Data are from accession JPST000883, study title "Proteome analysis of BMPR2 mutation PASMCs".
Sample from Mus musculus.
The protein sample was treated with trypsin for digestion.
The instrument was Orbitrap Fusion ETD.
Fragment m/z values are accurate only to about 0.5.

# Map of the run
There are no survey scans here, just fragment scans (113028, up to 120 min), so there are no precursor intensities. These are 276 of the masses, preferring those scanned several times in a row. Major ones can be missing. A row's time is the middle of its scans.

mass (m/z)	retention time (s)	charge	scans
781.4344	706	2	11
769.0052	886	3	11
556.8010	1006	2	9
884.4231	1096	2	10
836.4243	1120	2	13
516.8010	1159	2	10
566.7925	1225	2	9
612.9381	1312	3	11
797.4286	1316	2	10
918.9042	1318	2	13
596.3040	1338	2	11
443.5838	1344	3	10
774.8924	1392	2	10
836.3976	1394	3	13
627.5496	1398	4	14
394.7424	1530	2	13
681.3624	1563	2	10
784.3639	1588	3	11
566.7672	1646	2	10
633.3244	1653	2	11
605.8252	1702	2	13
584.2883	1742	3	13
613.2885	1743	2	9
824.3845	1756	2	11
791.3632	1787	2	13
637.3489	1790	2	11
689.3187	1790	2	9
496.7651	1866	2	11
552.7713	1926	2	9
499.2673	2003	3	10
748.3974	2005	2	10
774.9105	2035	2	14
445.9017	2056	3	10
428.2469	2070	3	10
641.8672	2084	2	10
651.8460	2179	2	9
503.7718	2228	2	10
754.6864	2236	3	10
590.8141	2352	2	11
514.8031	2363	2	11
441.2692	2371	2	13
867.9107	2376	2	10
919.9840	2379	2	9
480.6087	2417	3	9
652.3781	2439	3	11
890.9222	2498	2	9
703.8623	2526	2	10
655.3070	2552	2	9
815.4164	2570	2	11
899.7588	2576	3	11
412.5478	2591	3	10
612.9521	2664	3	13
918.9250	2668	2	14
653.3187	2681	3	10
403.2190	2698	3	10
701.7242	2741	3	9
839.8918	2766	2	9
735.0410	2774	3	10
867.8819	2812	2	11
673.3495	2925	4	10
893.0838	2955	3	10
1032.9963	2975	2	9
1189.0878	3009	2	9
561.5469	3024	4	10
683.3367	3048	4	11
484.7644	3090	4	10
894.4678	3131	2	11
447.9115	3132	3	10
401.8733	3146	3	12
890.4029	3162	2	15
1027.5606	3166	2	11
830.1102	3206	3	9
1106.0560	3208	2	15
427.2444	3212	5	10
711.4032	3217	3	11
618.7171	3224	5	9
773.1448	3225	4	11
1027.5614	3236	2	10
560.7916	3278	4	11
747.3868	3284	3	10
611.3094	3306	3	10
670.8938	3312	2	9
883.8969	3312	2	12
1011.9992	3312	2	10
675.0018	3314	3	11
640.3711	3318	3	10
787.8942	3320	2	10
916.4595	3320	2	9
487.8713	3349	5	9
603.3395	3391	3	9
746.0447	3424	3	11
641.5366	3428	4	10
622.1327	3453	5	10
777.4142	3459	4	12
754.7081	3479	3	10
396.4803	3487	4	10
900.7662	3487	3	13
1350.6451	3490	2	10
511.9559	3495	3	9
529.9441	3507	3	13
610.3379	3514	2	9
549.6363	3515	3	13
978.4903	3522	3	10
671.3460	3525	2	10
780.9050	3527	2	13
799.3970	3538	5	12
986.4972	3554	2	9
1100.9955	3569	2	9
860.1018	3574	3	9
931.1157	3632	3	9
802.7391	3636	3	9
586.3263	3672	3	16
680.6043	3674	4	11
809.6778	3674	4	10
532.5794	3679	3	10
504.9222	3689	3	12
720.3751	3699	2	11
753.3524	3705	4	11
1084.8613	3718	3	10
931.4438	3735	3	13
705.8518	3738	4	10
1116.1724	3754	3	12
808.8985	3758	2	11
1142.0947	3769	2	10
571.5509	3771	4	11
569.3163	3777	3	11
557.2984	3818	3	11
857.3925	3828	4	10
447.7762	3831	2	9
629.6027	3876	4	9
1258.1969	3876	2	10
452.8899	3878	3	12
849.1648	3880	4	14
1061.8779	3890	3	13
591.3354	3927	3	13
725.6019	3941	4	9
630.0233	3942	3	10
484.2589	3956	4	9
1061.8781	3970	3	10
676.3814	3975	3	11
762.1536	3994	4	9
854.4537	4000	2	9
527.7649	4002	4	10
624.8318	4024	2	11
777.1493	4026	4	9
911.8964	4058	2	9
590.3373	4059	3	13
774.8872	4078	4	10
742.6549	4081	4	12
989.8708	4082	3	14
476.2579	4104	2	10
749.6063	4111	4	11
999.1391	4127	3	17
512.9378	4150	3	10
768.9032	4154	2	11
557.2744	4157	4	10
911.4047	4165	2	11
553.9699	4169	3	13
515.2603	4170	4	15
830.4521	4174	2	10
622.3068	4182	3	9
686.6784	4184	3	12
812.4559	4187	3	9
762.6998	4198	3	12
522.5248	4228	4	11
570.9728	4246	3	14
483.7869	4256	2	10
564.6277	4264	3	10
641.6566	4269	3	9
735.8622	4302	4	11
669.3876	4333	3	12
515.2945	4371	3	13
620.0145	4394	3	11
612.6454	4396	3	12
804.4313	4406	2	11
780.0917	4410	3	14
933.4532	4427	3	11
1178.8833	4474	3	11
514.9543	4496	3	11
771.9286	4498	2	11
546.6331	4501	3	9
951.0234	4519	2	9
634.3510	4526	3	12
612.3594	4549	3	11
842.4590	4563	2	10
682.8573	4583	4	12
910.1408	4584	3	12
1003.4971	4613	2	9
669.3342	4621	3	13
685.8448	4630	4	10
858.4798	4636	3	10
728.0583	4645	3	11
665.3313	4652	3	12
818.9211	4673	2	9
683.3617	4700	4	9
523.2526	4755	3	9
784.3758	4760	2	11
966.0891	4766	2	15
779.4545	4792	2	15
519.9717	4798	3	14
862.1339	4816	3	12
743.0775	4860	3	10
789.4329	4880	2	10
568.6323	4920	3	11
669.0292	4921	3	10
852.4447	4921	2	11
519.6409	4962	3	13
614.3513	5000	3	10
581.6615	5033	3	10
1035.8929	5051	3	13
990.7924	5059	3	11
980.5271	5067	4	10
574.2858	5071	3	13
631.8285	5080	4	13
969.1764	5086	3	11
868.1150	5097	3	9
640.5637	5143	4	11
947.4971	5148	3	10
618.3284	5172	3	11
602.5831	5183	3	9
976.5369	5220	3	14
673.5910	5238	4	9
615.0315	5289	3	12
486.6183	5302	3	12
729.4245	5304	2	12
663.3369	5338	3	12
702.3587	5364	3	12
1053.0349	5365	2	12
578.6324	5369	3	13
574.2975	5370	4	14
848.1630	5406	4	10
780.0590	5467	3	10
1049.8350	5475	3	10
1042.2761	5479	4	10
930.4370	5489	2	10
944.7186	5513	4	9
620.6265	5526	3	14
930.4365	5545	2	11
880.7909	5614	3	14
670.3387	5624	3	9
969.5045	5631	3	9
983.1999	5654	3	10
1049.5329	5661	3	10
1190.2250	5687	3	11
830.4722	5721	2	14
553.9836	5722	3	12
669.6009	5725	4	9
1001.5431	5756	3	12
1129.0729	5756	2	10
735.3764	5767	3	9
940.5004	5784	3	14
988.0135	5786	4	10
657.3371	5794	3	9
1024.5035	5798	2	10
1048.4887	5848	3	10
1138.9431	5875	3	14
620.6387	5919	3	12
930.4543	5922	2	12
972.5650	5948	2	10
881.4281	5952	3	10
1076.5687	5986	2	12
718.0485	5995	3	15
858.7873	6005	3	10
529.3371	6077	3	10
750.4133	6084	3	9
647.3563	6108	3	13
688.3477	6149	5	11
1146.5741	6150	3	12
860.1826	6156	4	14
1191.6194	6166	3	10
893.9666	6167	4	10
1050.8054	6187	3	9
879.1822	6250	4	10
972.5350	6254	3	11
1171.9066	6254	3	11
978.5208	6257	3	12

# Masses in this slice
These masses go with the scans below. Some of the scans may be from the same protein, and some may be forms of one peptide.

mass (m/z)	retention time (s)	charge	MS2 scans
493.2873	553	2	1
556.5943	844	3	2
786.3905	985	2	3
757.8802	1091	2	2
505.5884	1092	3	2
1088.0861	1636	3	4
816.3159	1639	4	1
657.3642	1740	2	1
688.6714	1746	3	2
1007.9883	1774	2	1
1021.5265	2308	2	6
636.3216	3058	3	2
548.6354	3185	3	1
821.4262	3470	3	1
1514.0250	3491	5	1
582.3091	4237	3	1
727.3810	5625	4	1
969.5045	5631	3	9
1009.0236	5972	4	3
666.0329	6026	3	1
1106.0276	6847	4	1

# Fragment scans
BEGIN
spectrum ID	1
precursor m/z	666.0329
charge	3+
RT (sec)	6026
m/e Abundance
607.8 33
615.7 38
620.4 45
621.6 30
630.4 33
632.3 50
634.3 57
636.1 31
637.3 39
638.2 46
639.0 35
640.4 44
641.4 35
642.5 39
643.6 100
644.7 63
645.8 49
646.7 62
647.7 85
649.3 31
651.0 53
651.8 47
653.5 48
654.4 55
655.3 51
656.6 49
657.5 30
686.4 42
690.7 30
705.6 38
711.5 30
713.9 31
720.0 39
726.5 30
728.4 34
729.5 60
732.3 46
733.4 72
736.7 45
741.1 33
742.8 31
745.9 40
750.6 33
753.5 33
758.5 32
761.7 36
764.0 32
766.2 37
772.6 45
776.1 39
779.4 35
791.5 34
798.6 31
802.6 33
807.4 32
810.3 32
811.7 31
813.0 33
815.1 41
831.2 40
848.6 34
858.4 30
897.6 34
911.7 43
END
Suggested sequence: TTKEQPQAAVAAAAAAAAVQK (prob. 0.90)
Source protein: Family with sequence similarity 186, member A (Fam186a, K3W4Q5)
Identified fragments:
y8-H2O: 711.5
y8: 729.5
b16++: 741.1
y19++: 897.6

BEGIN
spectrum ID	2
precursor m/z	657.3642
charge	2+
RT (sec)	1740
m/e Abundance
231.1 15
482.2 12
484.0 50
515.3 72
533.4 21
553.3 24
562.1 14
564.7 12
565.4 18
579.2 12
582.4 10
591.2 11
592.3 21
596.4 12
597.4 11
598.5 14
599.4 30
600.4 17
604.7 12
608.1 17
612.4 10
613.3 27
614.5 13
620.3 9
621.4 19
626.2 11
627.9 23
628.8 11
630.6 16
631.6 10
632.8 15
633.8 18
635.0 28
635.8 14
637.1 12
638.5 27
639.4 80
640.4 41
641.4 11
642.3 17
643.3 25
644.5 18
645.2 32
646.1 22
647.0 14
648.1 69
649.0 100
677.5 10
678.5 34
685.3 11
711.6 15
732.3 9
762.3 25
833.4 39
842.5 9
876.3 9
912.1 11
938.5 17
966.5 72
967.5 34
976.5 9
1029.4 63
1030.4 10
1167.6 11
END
Suggested sequence: FTVPHLQDTKK (prob. 0.99)
Source protein: Integrin alpha-5 (Itga5, P11688)
Identified fragments:
b2-H2O: 231.1
y8++: 484.0
y9++: 533.4
b5: 582.4
precursor-H2O++: 648.1
b6-H2O: 677.5
y6: 732.3
b8: 938.5
y8: 966.5
y8 isotope: 967.5
b10: 1167.6

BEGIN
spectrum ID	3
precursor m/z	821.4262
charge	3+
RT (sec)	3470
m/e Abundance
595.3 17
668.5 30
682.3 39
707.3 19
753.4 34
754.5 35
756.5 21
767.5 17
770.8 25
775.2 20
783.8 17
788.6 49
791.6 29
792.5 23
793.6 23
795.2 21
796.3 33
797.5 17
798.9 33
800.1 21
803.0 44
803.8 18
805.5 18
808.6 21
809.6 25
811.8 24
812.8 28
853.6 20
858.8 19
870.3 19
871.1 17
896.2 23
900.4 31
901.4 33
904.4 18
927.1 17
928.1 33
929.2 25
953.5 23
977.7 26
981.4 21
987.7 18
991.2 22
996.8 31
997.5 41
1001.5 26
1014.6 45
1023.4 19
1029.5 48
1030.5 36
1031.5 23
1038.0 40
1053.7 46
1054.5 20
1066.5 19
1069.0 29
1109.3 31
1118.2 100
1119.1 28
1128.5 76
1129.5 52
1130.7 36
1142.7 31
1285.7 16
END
Suggested sequence: VKEISSLTQLSEEVKESAEEAR (prob. 0.90)
Source protein: Golgb1 protein (Golgb1, B2RWW2)
Identified fragments:
y12++: 682.3
y21+++: 788.6
y14++: 803.0
y15++: 853.6
y17++: 953.5
y18++: 996.8
y19++: 1053.7
b20++: 1109.3
y20++: 1118.2

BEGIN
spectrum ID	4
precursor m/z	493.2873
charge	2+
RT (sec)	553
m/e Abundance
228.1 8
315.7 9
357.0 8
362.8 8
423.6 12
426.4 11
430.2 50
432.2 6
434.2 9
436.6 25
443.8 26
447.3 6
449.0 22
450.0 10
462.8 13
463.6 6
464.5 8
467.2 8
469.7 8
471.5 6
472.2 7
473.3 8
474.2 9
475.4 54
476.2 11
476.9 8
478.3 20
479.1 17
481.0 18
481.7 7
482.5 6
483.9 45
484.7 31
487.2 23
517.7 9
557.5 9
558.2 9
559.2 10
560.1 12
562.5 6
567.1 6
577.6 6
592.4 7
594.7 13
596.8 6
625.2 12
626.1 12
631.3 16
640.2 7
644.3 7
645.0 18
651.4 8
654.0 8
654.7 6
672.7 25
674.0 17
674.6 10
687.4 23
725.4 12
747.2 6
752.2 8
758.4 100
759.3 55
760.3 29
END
Suggested sequence: NITDIPKGK (prob. 0.65); alternatively VKAEGPGLSK (prob. 0.15); alternatively other (prob. 0.20)
The fragments do not clearly separate these candidates.
Source protein: NADH dehydrogenase [ubiquinone] 1 alpha subcomplex assembly factor 4 (Ndufaf4, Q9D1H6), if the peptide is right
Identified fragments for the leading candidate:
b2: 228.1
precursor-H2O++: 483.9
y7: 758.4
y7 isotope: 759.3

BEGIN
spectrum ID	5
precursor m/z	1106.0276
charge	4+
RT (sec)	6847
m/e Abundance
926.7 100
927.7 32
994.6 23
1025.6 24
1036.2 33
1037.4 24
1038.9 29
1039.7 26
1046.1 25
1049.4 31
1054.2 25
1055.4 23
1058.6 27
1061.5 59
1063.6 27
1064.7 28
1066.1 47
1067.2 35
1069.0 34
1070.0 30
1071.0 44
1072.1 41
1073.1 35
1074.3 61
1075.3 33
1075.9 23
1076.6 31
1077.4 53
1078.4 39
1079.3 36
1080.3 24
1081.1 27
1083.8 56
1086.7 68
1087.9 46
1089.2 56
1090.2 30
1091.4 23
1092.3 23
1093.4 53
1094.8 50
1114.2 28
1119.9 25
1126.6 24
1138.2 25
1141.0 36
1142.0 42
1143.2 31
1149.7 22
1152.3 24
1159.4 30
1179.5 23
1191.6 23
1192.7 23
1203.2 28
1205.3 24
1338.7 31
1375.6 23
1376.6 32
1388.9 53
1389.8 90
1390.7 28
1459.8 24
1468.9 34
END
Suggested sequence: not identified

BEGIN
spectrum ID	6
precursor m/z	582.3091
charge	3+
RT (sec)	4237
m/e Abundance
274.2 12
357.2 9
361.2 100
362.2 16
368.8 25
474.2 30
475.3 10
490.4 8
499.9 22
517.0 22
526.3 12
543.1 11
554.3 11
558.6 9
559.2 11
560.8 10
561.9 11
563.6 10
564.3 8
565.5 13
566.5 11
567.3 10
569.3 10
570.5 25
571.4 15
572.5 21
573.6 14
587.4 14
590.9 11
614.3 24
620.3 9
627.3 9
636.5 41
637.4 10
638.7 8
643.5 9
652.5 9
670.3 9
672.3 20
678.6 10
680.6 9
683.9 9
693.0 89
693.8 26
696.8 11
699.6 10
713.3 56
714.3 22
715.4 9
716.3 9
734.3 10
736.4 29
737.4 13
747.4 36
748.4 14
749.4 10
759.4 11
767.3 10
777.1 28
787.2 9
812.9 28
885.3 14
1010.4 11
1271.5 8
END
Suggested sequence: VC[Carbamidomethyl]SPVAVDGLC[Carbamidomethyl]LLSVR (prob. 0.99)
Source protein: Transmembrane glycoprotein NMB (Gpnmb, Q99P91)
Identified fragments:
y2: 274.2
y3: 361.2
y3 isotope: 362.2
y4: 474.2
y4 isotope: 475.3
b10++: 499.9
y9++: 517.0
b5: 543.1
y5: 587.4
b6: 614.3
b12-H2O++: 627.3
b12++: 636.5
b13-H2O++: 683.9
b13++: 693.0
b7: 713.3
b7 isotope: 714.3
b14++: 736.4
y6: 747.4
y6 isotope: 748.4
b15-H2O++: 777.1
b9: 885.3
b12: 1271.5

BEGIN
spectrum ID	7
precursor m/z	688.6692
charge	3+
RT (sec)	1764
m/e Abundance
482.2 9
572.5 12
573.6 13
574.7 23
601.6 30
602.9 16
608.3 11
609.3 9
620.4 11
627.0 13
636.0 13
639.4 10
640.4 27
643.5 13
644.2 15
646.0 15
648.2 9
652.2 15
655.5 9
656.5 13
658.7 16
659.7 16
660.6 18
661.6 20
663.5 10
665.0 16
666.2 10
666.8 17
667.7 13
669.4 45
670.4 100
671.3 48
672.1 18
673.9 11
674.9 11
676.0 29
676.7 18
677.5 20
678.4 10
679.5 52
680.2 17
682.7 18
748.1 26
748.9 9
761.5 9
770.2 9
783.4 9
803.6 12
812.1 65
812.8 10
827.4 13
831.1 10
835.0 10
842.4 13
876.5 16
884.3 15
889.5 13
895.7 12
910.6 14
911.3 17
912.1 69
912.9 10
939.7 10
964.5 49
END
Suggested sequence: QLAEGASQQAMNAQEGFKR (prob. 0.90)
Source protein: Laminin subunit beta-3 (Lamb3, Q61087)
Identified fragments:
y13++: 748.1
y14++: 783.4
y15++: 812.1
y16++: 876.5
y17++: 912.1

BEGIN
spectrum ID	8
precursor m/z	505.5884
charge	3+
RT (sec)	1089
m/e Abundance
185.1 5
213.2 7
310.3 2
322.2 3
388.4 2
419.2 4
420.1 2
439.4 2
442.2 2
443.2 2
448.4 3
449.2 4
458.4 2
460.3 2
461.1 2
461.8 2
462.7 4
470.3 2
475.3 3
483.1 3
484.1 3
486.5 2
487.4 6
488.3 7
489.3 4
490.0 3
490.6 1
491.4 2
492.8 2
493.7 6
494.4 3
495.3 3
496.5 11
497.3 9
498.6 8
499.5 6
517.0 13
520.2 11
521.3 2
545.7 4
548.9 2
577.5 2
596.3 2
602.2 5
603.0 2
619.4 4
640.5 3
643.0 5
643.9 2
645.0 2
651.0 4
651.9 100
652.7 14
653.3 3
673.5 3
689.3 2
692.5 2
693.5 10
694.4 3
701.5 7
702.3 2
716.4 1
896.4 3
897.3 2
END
Suggested sequence: IVSSKDYCVTANSK (prob. 0.80); alternatively other (prob. 0.20)
Source protein: L-lactate dehydrogenase A chain (Ldha, P06151), if the peptide is right
Identified fragments:
b2: 213.2
y4: 419.2
y5: 520.2
y5 isotope: 521.3
b10++: 548.9
y6: 619.4
y12++: 651.9
y13++: 701.5
b8: 896.4
b8 isotope: 897.3

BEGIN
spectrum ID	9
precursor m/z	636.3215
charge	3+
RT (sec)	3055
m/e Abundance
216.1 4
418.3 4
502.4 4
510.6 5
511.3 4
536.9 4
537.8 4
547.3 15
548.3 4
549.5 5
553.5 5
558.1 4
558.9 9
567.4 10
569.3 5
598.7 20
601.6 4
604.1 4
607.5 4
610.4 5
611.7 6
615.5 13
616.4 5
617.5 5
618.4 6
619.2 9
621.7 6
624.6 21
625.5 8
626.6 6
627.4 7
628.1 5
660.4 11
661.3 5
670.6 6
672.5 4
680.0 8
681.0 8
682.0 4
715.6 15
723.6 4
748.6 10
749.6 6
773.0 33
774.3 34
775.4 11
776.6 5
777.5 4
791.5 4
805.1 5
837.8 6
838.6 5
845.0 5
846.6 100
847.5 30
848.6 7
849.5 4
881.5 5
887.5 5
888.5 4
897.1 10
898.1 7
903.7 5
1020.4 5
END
Suggested sequence: IDQYQKKVMHSWTDK (prob. 0.90)
Source protein: Family with sequence similarity 186, member A (Fam186a, K3W4Q5)
Identified fragments:
b9-H2O++: 558.9
y14+++: 598.7
y5-NH3: 619.2
b11++: 680.0
b12++: 773.0

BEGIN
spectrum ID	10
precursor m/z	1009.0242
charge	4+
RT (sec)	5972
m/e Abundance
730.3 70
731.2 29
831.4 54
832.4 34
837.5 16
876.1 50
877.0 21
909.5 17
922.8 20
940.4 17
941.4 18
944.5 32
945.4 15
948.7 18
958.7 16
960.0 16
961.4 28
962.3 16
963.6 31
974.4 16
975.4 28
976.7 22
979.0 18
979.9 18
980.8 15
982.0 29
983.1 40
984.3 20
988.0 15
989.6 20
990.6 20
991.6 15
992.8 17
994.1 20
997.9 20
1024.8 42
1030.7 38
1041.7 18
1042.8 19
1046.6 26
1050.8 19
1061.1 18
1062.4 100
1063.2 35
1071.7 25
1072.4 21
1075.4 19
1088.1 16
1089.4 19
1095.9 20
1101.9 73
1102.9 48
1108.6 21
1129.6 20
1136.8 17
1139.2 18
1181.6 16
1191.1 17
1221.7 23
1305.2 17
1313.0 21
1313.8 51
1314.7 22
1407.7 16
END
Suggested sequence: GLYGINEDVFLSVPC[Carbamidomethyl]ILGQNGISDVVKVTLTPEEEAR selected as M+1 (prob. 0.85); alternatively other (prob. 0.15)
Source protein: L-lactate dehydrogenase A chain (Ldha, P06151)
Identified fragments:
y6: 730.3
y6 isotope: 731.2
y7: 831.4
y7 isotope: 832.4
y24+++: 876.1
y8: 944.5
y8 isotope: 945.4
y18++: 979.0
y28+++: 1024.8
y20++: 1071.7
b10: 1108.6
b11: 1221.7
b13: 1407.7

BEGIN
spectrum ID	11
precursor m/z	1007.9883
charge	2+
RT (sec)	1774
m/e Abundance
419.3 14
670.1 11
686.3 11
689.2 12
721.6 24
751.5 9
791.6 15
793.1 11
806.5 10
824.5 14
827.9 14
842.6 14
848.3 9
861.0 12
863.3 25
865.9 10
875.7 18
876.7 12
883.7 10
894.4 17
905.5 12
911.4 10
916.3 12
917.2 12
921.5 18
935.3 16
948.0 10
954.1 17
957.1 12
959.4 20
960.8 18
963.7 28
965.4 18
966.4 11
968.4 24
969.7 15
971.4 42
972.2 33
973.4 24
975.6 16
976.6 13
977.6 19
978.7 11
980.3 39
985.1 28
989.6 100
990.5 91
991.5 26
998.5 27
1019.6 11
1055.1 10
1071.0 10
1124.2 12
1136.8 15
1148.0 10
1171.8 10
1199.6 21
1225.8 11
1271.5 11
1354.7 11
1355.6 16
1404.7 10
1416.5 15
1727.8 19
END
Suggested sequence: RQTDDKNSFVFEMELR (prob. 0.90)
Source protein: Breast cancer type 2 susceptibility protein homolog (Brca2, P97929)
Identified fragments:
y6-H2O or y13-H2O++: 806.5
y6: 824.5
y14++: 865.9
y7-H2O: 905.5
y10: 1271.5
b14: 1727.8

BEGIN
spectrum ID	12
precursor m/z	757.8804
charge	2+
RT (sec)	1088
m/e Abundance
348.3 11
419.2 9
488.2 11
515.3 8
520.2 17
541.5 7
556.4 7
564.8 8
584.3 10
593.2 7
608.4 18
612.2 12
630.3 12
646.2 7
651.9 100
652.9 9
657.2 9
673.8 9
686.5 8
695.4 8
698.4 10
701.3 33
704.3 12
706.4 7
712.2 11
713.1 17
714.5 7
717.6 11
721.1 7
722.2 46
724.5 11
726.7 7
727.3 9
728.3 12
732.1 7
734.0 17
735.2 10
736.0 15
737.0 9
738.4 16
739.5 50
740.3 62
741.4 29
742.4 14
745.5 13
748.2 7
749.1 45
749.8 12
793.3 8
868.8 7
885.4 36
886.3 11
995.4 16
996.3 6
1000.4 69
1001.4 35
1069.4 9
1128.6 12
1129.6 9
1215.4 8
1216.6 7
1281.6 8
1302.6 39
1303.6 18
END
Suggested sequence: IVSSKDYCVTANSK (prob. 0.99)
Source protein: L-lactate dehydrogenase A chain (Ldha, P06151)
Identified fragments:
y4: 419.2
b5: 515.3
y5: 520.2
y10++: 564.8
b11++: 584.3
y11++: 608.4
b6: 630.3
y12++: 651.9
y13++: 701.3
y7-H2O: 704.3
y7: 722.2
precursor-H2O++: 749.1
b7: 793.3
y8: 885.4
y8 isotope: 886.3
b9: 995.4
b9 isotope: 996.3
y9: 1000.4
y9 isotope: 1001.4
y10: 1128.6
y10 isotope: 1129.6
y11: 1215.4
y11 isotope: 1216.6
b12: 1281.6
y12: 1302.6
y12 isotope: 1303.6

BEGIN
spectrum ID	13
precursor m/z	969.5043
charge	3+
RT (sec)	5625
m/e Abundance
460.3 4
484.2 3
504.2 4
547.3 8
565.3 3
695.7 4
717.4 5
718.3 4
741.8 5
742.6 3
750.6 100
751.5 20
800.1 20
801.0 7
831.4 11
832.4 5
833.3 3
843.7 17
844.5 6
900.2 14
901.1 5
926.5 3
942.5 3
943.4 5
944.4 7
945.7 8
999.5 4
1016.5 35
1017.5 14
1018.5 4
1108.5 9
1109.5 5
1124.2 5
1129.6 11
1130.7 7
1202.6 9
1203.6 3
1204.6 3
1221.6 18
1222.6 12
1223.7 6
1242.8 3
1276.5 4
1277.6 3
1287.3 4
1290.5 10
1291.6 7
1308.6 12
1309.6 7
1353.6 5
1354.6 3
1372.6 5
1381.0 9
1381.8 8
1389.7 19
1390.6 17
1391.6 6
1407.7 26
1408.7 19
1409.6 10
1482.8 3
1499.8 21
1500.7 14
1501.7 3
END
Suggested sequence: GLYGINEDVFLSVPC[Carbamidomethyl]ILGQNGISDVVK (prob. 0.99)
Source protein: L-lactate dehydrogenase A chain (Ldha, P06151)
Identified fragments:
y4: 460.3
b5: 504.2
y5: 547.3
y11++: 565.3
y7: 717.4
y14++: 750.6
y15++: 800.1
y8: 831.4
y8 isotope: 832.4
y16++: 843.7
y17++: 900.2
y9-NH3: 942.5
b9-H2O: 943.4
b9-NH3: 944.4
y10-NH3: 999.5
y10: 1016.5
y10 isotope: 1017.5
b10: 1108.5
b10 isotope: 1109.5
b21++: 1124.2
y11: 1129.6
y11 isotope: 1130.7
y22++: 1202.6
b11: 1221.6
b11 isotope: 1222.6
y12: 1242.8
y24++: 1287.3
b12-H2O: 1290.5
b12: 1308.6
b12 isotope: 1309.6
b26++: 1381.0
b13-H2O: 1389.7
b13-H2O isotope: 1390.6
b13: 1407.7
b13 isotope: 1408.7
y14-NH3: 1482.8
y14: 1499.8
y14 isotope: 1500.7

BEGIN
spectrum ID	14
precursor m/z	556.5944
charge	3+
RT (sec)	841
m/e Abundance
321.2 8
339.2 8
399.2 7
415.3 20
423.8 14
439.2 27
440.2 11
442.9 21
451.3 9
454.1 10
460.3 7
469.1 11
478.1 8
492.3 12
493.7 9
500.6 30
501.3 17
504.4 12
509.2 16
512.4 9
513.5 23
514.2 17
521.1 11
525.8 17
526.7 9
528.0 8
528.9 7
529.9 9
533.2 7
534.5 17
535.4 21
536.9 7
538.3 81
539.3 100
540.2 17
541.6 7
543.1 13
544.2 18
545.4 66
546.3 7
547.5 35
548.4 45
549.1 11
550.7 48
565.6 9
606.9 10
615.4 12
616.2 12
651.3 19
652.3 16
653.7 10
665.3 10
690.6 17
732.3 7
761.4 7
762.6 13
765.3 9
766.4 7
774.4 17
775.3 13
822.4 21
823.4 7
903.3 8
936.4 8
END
Suggested sequence: C[Carbamidomethyl]QKEDANGNIVYEK (prob. 0.99)
Source protein: Transmembrane glycoprotein NMB (Gpnmb, Q99P91)
Identified fragments:
b3-H2O: 399.2
b7++: 423.8
y3: 439.2
y8++: 469.1
y9++: 504.4
b9++: 509.2
y4: 538.3
precursor-H2O+++: 550.7
b10++: 565.6
b11++: 615.4
y5: 651.3
y12++: 690.6
b6: 732.3
b13++: 761.4
y6: 765.3
y7: 822.4
y7 isotope: 823.4
b8: 903.3
y8: 936.4

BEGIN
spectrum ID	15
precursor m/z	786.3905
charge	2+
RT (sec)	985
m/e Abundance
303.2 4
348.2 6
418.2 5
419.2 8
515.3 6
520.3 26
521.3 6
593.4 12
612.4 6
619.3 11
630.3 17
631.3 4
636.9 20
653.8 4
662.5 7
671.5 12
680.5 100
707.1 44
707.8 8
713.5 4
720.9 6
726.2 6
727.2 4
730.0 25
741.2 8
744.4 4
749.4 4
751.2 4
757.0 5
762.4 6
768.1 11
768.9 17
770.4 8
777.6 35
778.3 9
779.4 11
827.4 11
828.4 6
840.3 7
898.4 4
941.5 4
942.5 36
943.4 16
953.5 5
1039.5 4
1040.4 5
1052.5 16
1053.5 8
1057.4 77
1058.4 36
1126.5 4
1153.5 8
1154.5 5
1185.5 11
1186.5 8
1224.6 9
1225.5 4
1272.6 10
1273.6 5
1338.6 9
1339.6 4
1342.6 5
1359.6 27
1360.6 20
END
Relative to scan 12, this peptide measures about 57.02 Da heavier. Recurring here: that scan's b5, b6, y4 and y5. Moved by the same mass: that scan's b9 to 1052.5, b12 to 1338.6, y7 to 779.4, y8 to 942.5, y9 to 1057.4.
Suggested sequence: IVSSKDYC[Carbamidomethyl]VTANSK (prob. 0.99)
Source protein: L-lactate dehydrogenase A chain (Ldha, P06151)
Identified fragments:
y3: 348.2
y4: 419.2
b5: 515.3
y5: 520.3
y5 isotope: 521.3
y10++: 593.4
b6-H2O: 612.4
y6: 619.3
b6: 630.3
b6 isotope: 631.3
y11++: 636.9
y12-H2O++: 671.5
y12++: 680.5
y13++: 730.0
y7-NH3: 762.4
precursor-H2O++: 777.6
precursor-NH3++: 778.3
y7: 779.4
y8: 942.5
y8 isotope: 943.4
b8: 953.5
y9-H2O: 1039.5
y9-NH3: 1040.4
b9: 1052.5
b9 isotope: 1053.5
y9: 1057.4
y9 isotope: 1058.4
b10: 1153.5
b10 isotope: 1154.5
y10: 1185.5
y10 isotope: 1186.5
b11: 1224.6
b11 isotope: 1225.5
y11: 1272.6
y11 isotope: 1273.6
b12: 1338.6
b12 isotope: 1339.6
y12-NH3: 1342.6
y12: 1359.6
y12 isotope: 1360.6

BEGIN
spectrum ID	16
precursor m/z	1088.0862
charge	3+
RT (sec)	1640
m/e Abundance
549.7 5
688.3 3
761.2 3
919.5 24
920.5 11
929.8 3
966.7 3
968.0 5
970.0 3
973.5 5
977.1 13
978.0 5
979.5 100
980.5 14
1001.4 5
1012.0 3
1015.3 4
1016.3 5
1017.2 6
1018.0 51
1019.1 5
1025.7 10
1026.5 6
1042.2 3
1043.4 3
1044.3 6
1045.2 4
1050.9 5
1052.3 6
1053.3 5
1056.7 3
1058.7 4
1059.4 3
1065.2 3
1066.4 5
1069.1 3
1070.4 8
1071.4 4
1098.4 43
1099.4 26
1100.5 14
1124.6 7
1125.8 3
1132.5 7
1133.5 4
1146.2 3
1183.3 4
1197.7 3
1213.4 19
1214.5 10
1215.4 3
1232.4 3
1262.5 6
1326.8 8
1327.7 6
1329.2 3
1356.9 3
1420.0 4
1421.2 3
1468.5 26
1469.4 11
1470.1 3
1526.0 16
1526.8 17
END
Suggested sequence: LVDPGEEC[Carbamidomethyl]DC[Carbamidomethyl]GTAKEC[Carbamidomethyl]EVDPC[Carbamidomethyl]C[Carbamidomethyl]EGSTC[Carbamidomethyl]K (prob. 0.90)
Source protein: Disintegrin and metalloproteinase domain-containing protein 9 (Adam9, Q61072)
Identified fragments:
y15++: 929.8
y25+++: 979.5
y8: 1001.4
b9: 1015.3
b18++: 1025.7
y9: 1098.4
y9 isotope: 1099.4
y19++: 1124.6
y10: 1213.4
b11: 1232.4
y22++: 1326.8
y25++: 1468.5
y26++: 1526.0

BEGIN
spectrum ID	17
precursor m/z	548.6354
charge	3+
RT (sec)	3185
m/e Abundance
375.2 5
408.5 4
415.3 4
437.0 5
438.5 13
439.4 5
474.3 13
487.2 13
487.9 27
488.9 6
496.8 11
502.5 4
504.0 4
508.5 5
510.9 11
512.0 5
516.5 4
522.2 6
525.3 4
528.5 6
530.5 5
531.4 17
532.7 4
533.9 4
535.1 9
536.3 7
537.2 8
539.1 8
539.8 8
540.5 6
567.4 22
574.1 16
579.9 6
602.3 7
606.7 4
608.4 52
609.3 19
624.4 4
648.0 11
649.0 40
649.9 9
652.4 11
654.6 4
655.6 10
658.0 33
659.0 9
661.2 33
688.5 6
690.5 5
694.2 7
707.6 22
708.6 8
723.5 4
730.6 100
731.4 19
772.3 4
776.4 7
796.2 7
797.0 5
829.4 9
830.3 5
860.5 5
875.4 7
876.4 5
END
Suggested sequence: KVVIPDIETSARC[Carbamidomethyl]R (prob. 0.95)
Source protein: Uncharacterized protein (Ccdc192, Q9DAG0)
Identified fragments:
y3-NH3: 474.3
y8-H2O++: 487.9
y8++: 496.8
b5: 537.2
y5: 649.0
y5 isotope: 649.9
b6: 652.4
b12++: 655.6

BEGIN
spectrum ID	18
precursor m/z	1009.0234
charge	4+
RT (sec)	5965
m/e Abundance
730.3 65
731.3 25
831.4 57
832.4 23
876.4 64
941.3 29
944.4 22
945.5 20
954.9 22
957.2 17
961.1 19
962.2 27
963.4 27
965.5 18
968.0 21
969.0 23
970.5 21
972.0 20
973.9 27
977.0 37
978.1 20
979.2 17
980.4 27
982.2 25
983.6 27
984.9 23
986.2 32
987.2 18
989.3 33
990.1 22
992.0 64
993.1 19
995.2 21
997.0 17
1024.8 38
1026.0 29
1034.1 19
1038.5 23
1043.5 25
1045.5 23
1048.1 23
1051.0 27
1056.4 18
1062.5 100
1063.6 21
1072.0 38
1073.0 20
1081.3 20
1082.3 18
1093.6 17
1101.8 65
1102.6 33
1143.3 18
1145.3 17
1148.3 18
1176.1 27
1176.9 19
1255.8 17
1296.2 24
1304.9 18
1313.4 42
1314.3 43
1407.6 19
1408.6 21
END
Suggested sequence: GLYGINEDVFLSVPC[Carbamidomethyl]ILGQNGISDVVKVTLTPEEEAR selected as M+1 (prob. 0.70); alternatively GLYGINEDVFLSVPC[Carbamidomethyl]ILGQN[Deamidated]GISDVVKVTLTPEEEAR (prob. 0.15)
The extra dalton could be deamidation or an isotope peak.
Source protein: L-lactate dehydrogenase A chain (Ldha, P06151)
Identified fragments for the leading candidate:
y6: 730.3
y6 isotope: 731.3
y7: 831.4
y7 isotope: 832.4
y8: 944.4
y28+++: 1024.8
b19++: 1038.5
y9: 1045.5
y20++: 1072.0
y24++: 1313.4
b13: 1407.6
b13 isotope: 1408.6

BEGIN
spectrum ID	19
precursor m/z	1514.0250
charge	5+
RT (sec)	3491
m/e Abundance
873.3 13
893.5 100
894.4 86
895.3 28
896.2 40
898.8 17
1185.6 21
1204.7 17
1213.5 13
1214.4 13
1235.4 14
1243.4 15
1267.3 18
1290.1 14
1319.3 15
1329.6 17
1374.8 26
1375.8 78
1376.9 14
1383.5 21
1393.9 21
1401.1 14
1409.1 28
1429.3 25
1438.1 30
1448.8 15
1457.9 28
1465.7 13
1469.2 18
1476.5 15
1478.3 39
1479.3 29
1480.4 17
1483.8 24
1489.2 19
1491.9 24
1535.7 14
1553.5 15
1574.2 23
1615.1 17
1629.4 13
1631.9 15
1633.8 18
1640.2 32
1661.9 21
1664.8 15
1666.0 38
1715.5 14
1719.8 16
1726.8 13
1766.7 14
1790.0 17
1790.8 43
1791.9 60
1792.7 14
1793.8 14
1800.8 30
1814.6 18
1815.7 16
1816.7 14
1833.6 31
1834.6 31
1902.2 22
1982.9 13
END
Suggested sequence: unidentified

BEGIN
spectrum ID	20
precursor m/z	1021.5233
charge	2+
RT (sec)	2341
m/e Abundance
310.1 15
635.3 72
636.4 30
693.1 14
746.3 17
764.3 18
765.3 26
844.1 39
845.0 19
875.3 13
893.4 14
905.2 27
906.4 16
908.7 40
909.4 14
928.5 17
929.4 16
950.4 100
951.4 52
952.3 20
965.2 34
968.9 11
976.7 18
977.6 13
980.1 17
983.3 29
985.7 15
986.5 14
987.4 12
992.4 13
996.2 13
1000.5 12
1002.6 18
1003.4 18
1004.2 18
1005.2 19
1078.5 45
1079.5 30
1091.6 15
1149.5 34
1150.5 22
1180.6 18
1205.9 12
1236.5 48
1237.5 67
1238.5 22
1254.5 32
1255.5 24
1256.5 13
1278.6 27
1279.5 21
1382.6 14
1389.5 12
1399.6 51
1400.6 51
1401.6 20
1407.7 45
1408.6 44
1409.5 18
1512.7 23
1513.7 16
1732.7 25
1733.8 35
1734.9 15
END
Suggested sequence: ILESSLYSAKGEEPVEYK (prob. 0.99)
Source protein: Integrin alpha-5 (Itga5, P11688)
Identified fragments:
y2: 310.1
y5: 635.3
y5 isotope: 636.4
y6-H2O: 746.3
y6: 764.3
y15++: 844.1
y7-H2O or b8-H2O: 875.3
y7 or b8: 893.4
y16++: 908.7
y8: 950.4
y8 isotope: 951.4
y17++: 965.2
y9: 1078.5
y9 isotope: 1079.5
y10: 1149.5
y10 isotope: 1150.5
y11: 1236.5
b12: 1278.6
b12 isotope: 1279.5
y12-NH3: 1382.6
y12: 1399.6
y12 isotope: 1400.6
b13: 1407.7
b13 isotope: 1408.6
y13: 1512.7
y13 isotope: 1513.7
b16: 1732.7

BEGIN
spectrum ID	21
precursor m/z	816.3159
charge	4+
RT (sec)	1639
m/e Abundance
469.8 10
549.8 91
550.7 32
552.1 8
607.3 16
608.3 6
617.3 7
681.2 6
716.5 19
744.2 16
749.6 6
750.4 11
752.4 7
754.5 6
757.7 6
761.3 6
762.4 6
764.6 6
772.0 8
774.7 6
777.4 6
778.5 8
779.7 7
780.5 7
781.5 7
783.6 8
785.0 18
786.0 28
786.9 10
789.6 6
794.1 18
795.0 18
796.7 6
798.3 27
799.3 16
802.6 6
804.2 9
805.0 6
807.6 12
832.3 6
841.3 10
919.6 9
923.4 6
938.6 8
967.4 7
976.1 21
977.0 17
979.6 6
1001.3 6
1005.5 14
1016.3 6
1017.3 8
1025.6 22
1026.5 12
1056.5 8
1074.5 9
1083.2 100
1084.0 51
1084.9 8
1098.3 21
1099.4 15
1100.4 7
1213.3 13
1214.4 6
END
The same neutral mass as scan 16, in a different charge state and at about the same time. Recurring here: scan 16's b18++, y8, y9 and y10.
Suggested sequence: LVDPGEEC[Carbamidomethyl]DC[Carbamidomethyl]GTAKEC[Carbamidomethyl]EVDPC[Carbamidomethyl]C[Carbamidomethyl]EGSTC[Carbamidomethyl]K (prob. 0.90)
Source protein: Disintegrin and metalloproteinase domain-containing protein 9 (Adam9, Q61072)
Identified fragments:
y9++: 549.8
y5: 552.1
y10++: 607.3
y6: 681.2
y7: 841.3
b17++: 976.1
y8: 1001.3
b18++: 1025.6
b19++: 1083.2
y9: 1098.3
y9 isotope: 1099.4
y10: 1213.3

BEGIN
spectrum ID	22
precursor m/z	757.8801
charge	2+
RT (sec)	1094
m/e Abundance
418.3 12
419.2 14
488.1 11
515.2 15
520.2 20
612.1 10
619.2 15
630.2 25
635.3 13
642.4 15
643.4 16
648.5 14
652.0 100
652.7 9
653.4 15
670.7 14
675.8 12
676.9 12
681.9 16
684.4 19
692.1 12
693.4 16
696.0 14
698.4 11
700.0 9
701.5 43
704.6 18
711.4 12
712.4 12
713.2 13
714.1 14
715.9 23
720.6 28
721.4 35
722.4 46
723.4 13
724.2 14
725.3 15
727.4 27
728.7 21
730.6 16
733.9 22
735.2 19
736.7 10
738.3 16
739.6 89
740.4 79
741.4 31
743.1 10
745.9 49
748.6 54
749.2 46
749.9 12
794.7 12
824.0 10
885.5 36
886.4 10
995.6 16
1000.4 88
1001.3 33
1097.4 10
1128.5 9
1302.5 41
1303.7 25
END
Same precursor as scan 12 and at about the same time. Recurring here: scan 12's y5, y7, y8, y9, y10, y12, y12++ and y13++.
Suggested sequence: IVSSKDYCVTANSK (prob. 0.99)
Source protein: L-lactate dehydrogenase A chain (Ldha, P06151)
Identified fragments:
y4: 419.2
b5: 515.2
y5: 520.2
y6: 619.2
b6: 630.2
y12++: 652.0
y13++: 701.5
y7: 722.4
y7 isotope: 723.4
precursor-H2O++: 748.6
y8: 885.5
y8 isotope: 886.4
b9: 995.6
y9: 1000.4
y9 isotope: 1001.3
y10: 1128.5
y12: 1302.5
y12 isotope: 1303.7

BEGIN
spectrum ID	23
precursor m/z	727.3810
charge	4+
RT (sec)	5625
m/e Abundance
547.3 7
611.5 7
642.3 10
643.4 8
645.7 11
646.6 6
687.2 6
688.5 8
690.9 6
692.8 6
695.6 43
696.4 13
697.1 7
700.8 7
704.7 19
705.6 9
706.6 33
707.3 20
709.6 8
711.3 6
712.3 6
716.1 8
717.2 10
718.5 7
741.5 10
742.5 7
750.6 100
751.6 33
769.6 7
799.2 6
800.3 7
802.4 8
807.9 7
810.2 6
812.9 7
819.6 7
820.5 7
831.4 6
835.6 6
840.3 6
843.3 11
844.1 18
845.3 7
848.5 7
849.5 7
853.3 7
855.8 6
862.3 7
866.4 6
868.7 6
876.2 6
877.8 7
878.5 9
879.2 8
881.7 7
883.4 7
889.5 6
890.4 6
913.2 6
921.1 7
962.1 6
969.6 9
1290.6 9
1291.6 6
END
The same neutral mass as scan 13, in a different charge state and at about the same time. The peaks in common include scan 13's y5, y7, y8, y14++ and y16++.
Suggested sequence: GLYGINEDVFLSVPC[Carbamidomethyl]ILGQNGISDVVK (prob. 0.90)
Source protein: L-lactate dehydrogenase A chain (Ldha, P06151)
Identified fragments:
y5: 547.3
y6-H2O: 642.3
b13-H2O++: 695.6
b13++: 704.7
y7: 717.2
y14-H2O++: 741.5
y14++: 750.6
y8: 831.4
y16++: 843.3
b8: 862.3
b12-H2O: 1290.6

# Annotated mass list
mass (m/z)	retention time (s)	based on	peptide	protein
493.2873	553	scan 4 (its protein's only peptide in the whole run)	NITDIPKGK (uncertain)	Ndufaf4, if the peptide is right (rests on one peptide)
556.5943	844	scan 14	C[Carbamidomethyl]QKEDANGNIVYEK	Gpnmb
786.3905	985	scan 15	IVSSKDYC[Carbamidomethyl]VTANSK	Ldha
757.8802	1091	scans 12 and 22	IVSSKDYCVTANSK	Ldha
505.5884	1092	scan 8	IVSSKDYCVTANSK (uncertain)	Ldha, if the peptide is right
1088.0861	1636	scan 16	LVDPGEEC[Carbamidomethyl]DC[Carbamidomethyl]GTAKEC[Carbamidomethyl]EVDPC[Carbamidomethyl]C[Carbamidomethyl]EGSTC[Carbamidomethyl]K	Adam9
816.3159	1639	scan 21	LVDPGEEC[Carbamidomethyl]DC[Carbamidomethyl]GTAKEC[Carbamidomethyl]EVDPC[Carbamidomethyl]C[Carbamidomethyl]EGSTC[Carbamidomethyl]K	Adam9
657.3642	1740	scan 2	FTVPHLQDTKK	Itga5
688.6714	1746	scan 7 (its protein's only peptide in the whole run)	QLAEGASQQAMNAQEGFKR	Lamb3 (rests on one peptide)
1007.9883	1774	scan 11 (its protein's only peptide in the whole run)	RQTDDKNSFVFEMELR	Brca2 (rests on one peptide)
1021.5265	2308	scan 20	ILESSLYSAKGEEPVEYK	Itga5
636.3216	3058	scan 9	IDQYQKKVMHSWTDK	Fam186a
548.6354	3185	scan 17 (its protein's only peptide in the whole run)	KVVIPDIETSARC[Carbamidomethyl]R	Ccdc192 (rests on one peptide)
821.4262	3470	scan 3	VKEISSLTQLSEEVKESAEEAR	Golgb1
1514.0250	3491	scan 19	no label	-
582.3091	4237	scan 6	VC[Carbamidomethyl]SPVAVDGLC[Carbamidomethyl]LLSVR	Gpnmb
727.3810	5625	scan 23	GLYGINEDVFLSVPC[Carbamidomethyl]ILGQNGISDVVK	Ldha
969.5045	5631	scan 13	GLYGINEDVFLSVPC[Carbamidomethyl]ILGQNGISDVVK	Ldha
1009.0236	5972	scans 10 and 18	GLYGINEDVFLSVPC[Carbamidomethyl]ILGQNGISDVVKVTLTPEEEAR selected as M+1	Ldha
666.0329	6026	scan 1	TTKEQPQAAVAAAAAAAAVQK	Fam186a
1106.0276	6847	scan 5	no label	-

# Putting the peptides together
- Scans 1 and 9: 2 peptides of Family with sequence similarity 186, member A (Fam186a, K3W4Q5). These scans cover residues 695-715 and 2884-2898 of its 3035 residues.
- Scans 2 and 20: 2 peptides of Integrin alpha-5 (Itga5, P11688). These scans cover residues 123-140 and 752-762 of its 1053 residues.
- Scans 6 and 14: 2 peptides of Transmembrane glycoprotein NMB (Gpnmb, Q99P91). These scans cover residues 105-118 and 444-459 of its 574 residues.
- Scans 10, 12, 13, 15, 18, 22 and 23: 3 peptides of L-lactate dehydrogenase A chain (Ldha, P06151). These scans cover residues 77-90 and 279-315 of its 332 residues. Scan 8 may belong here too.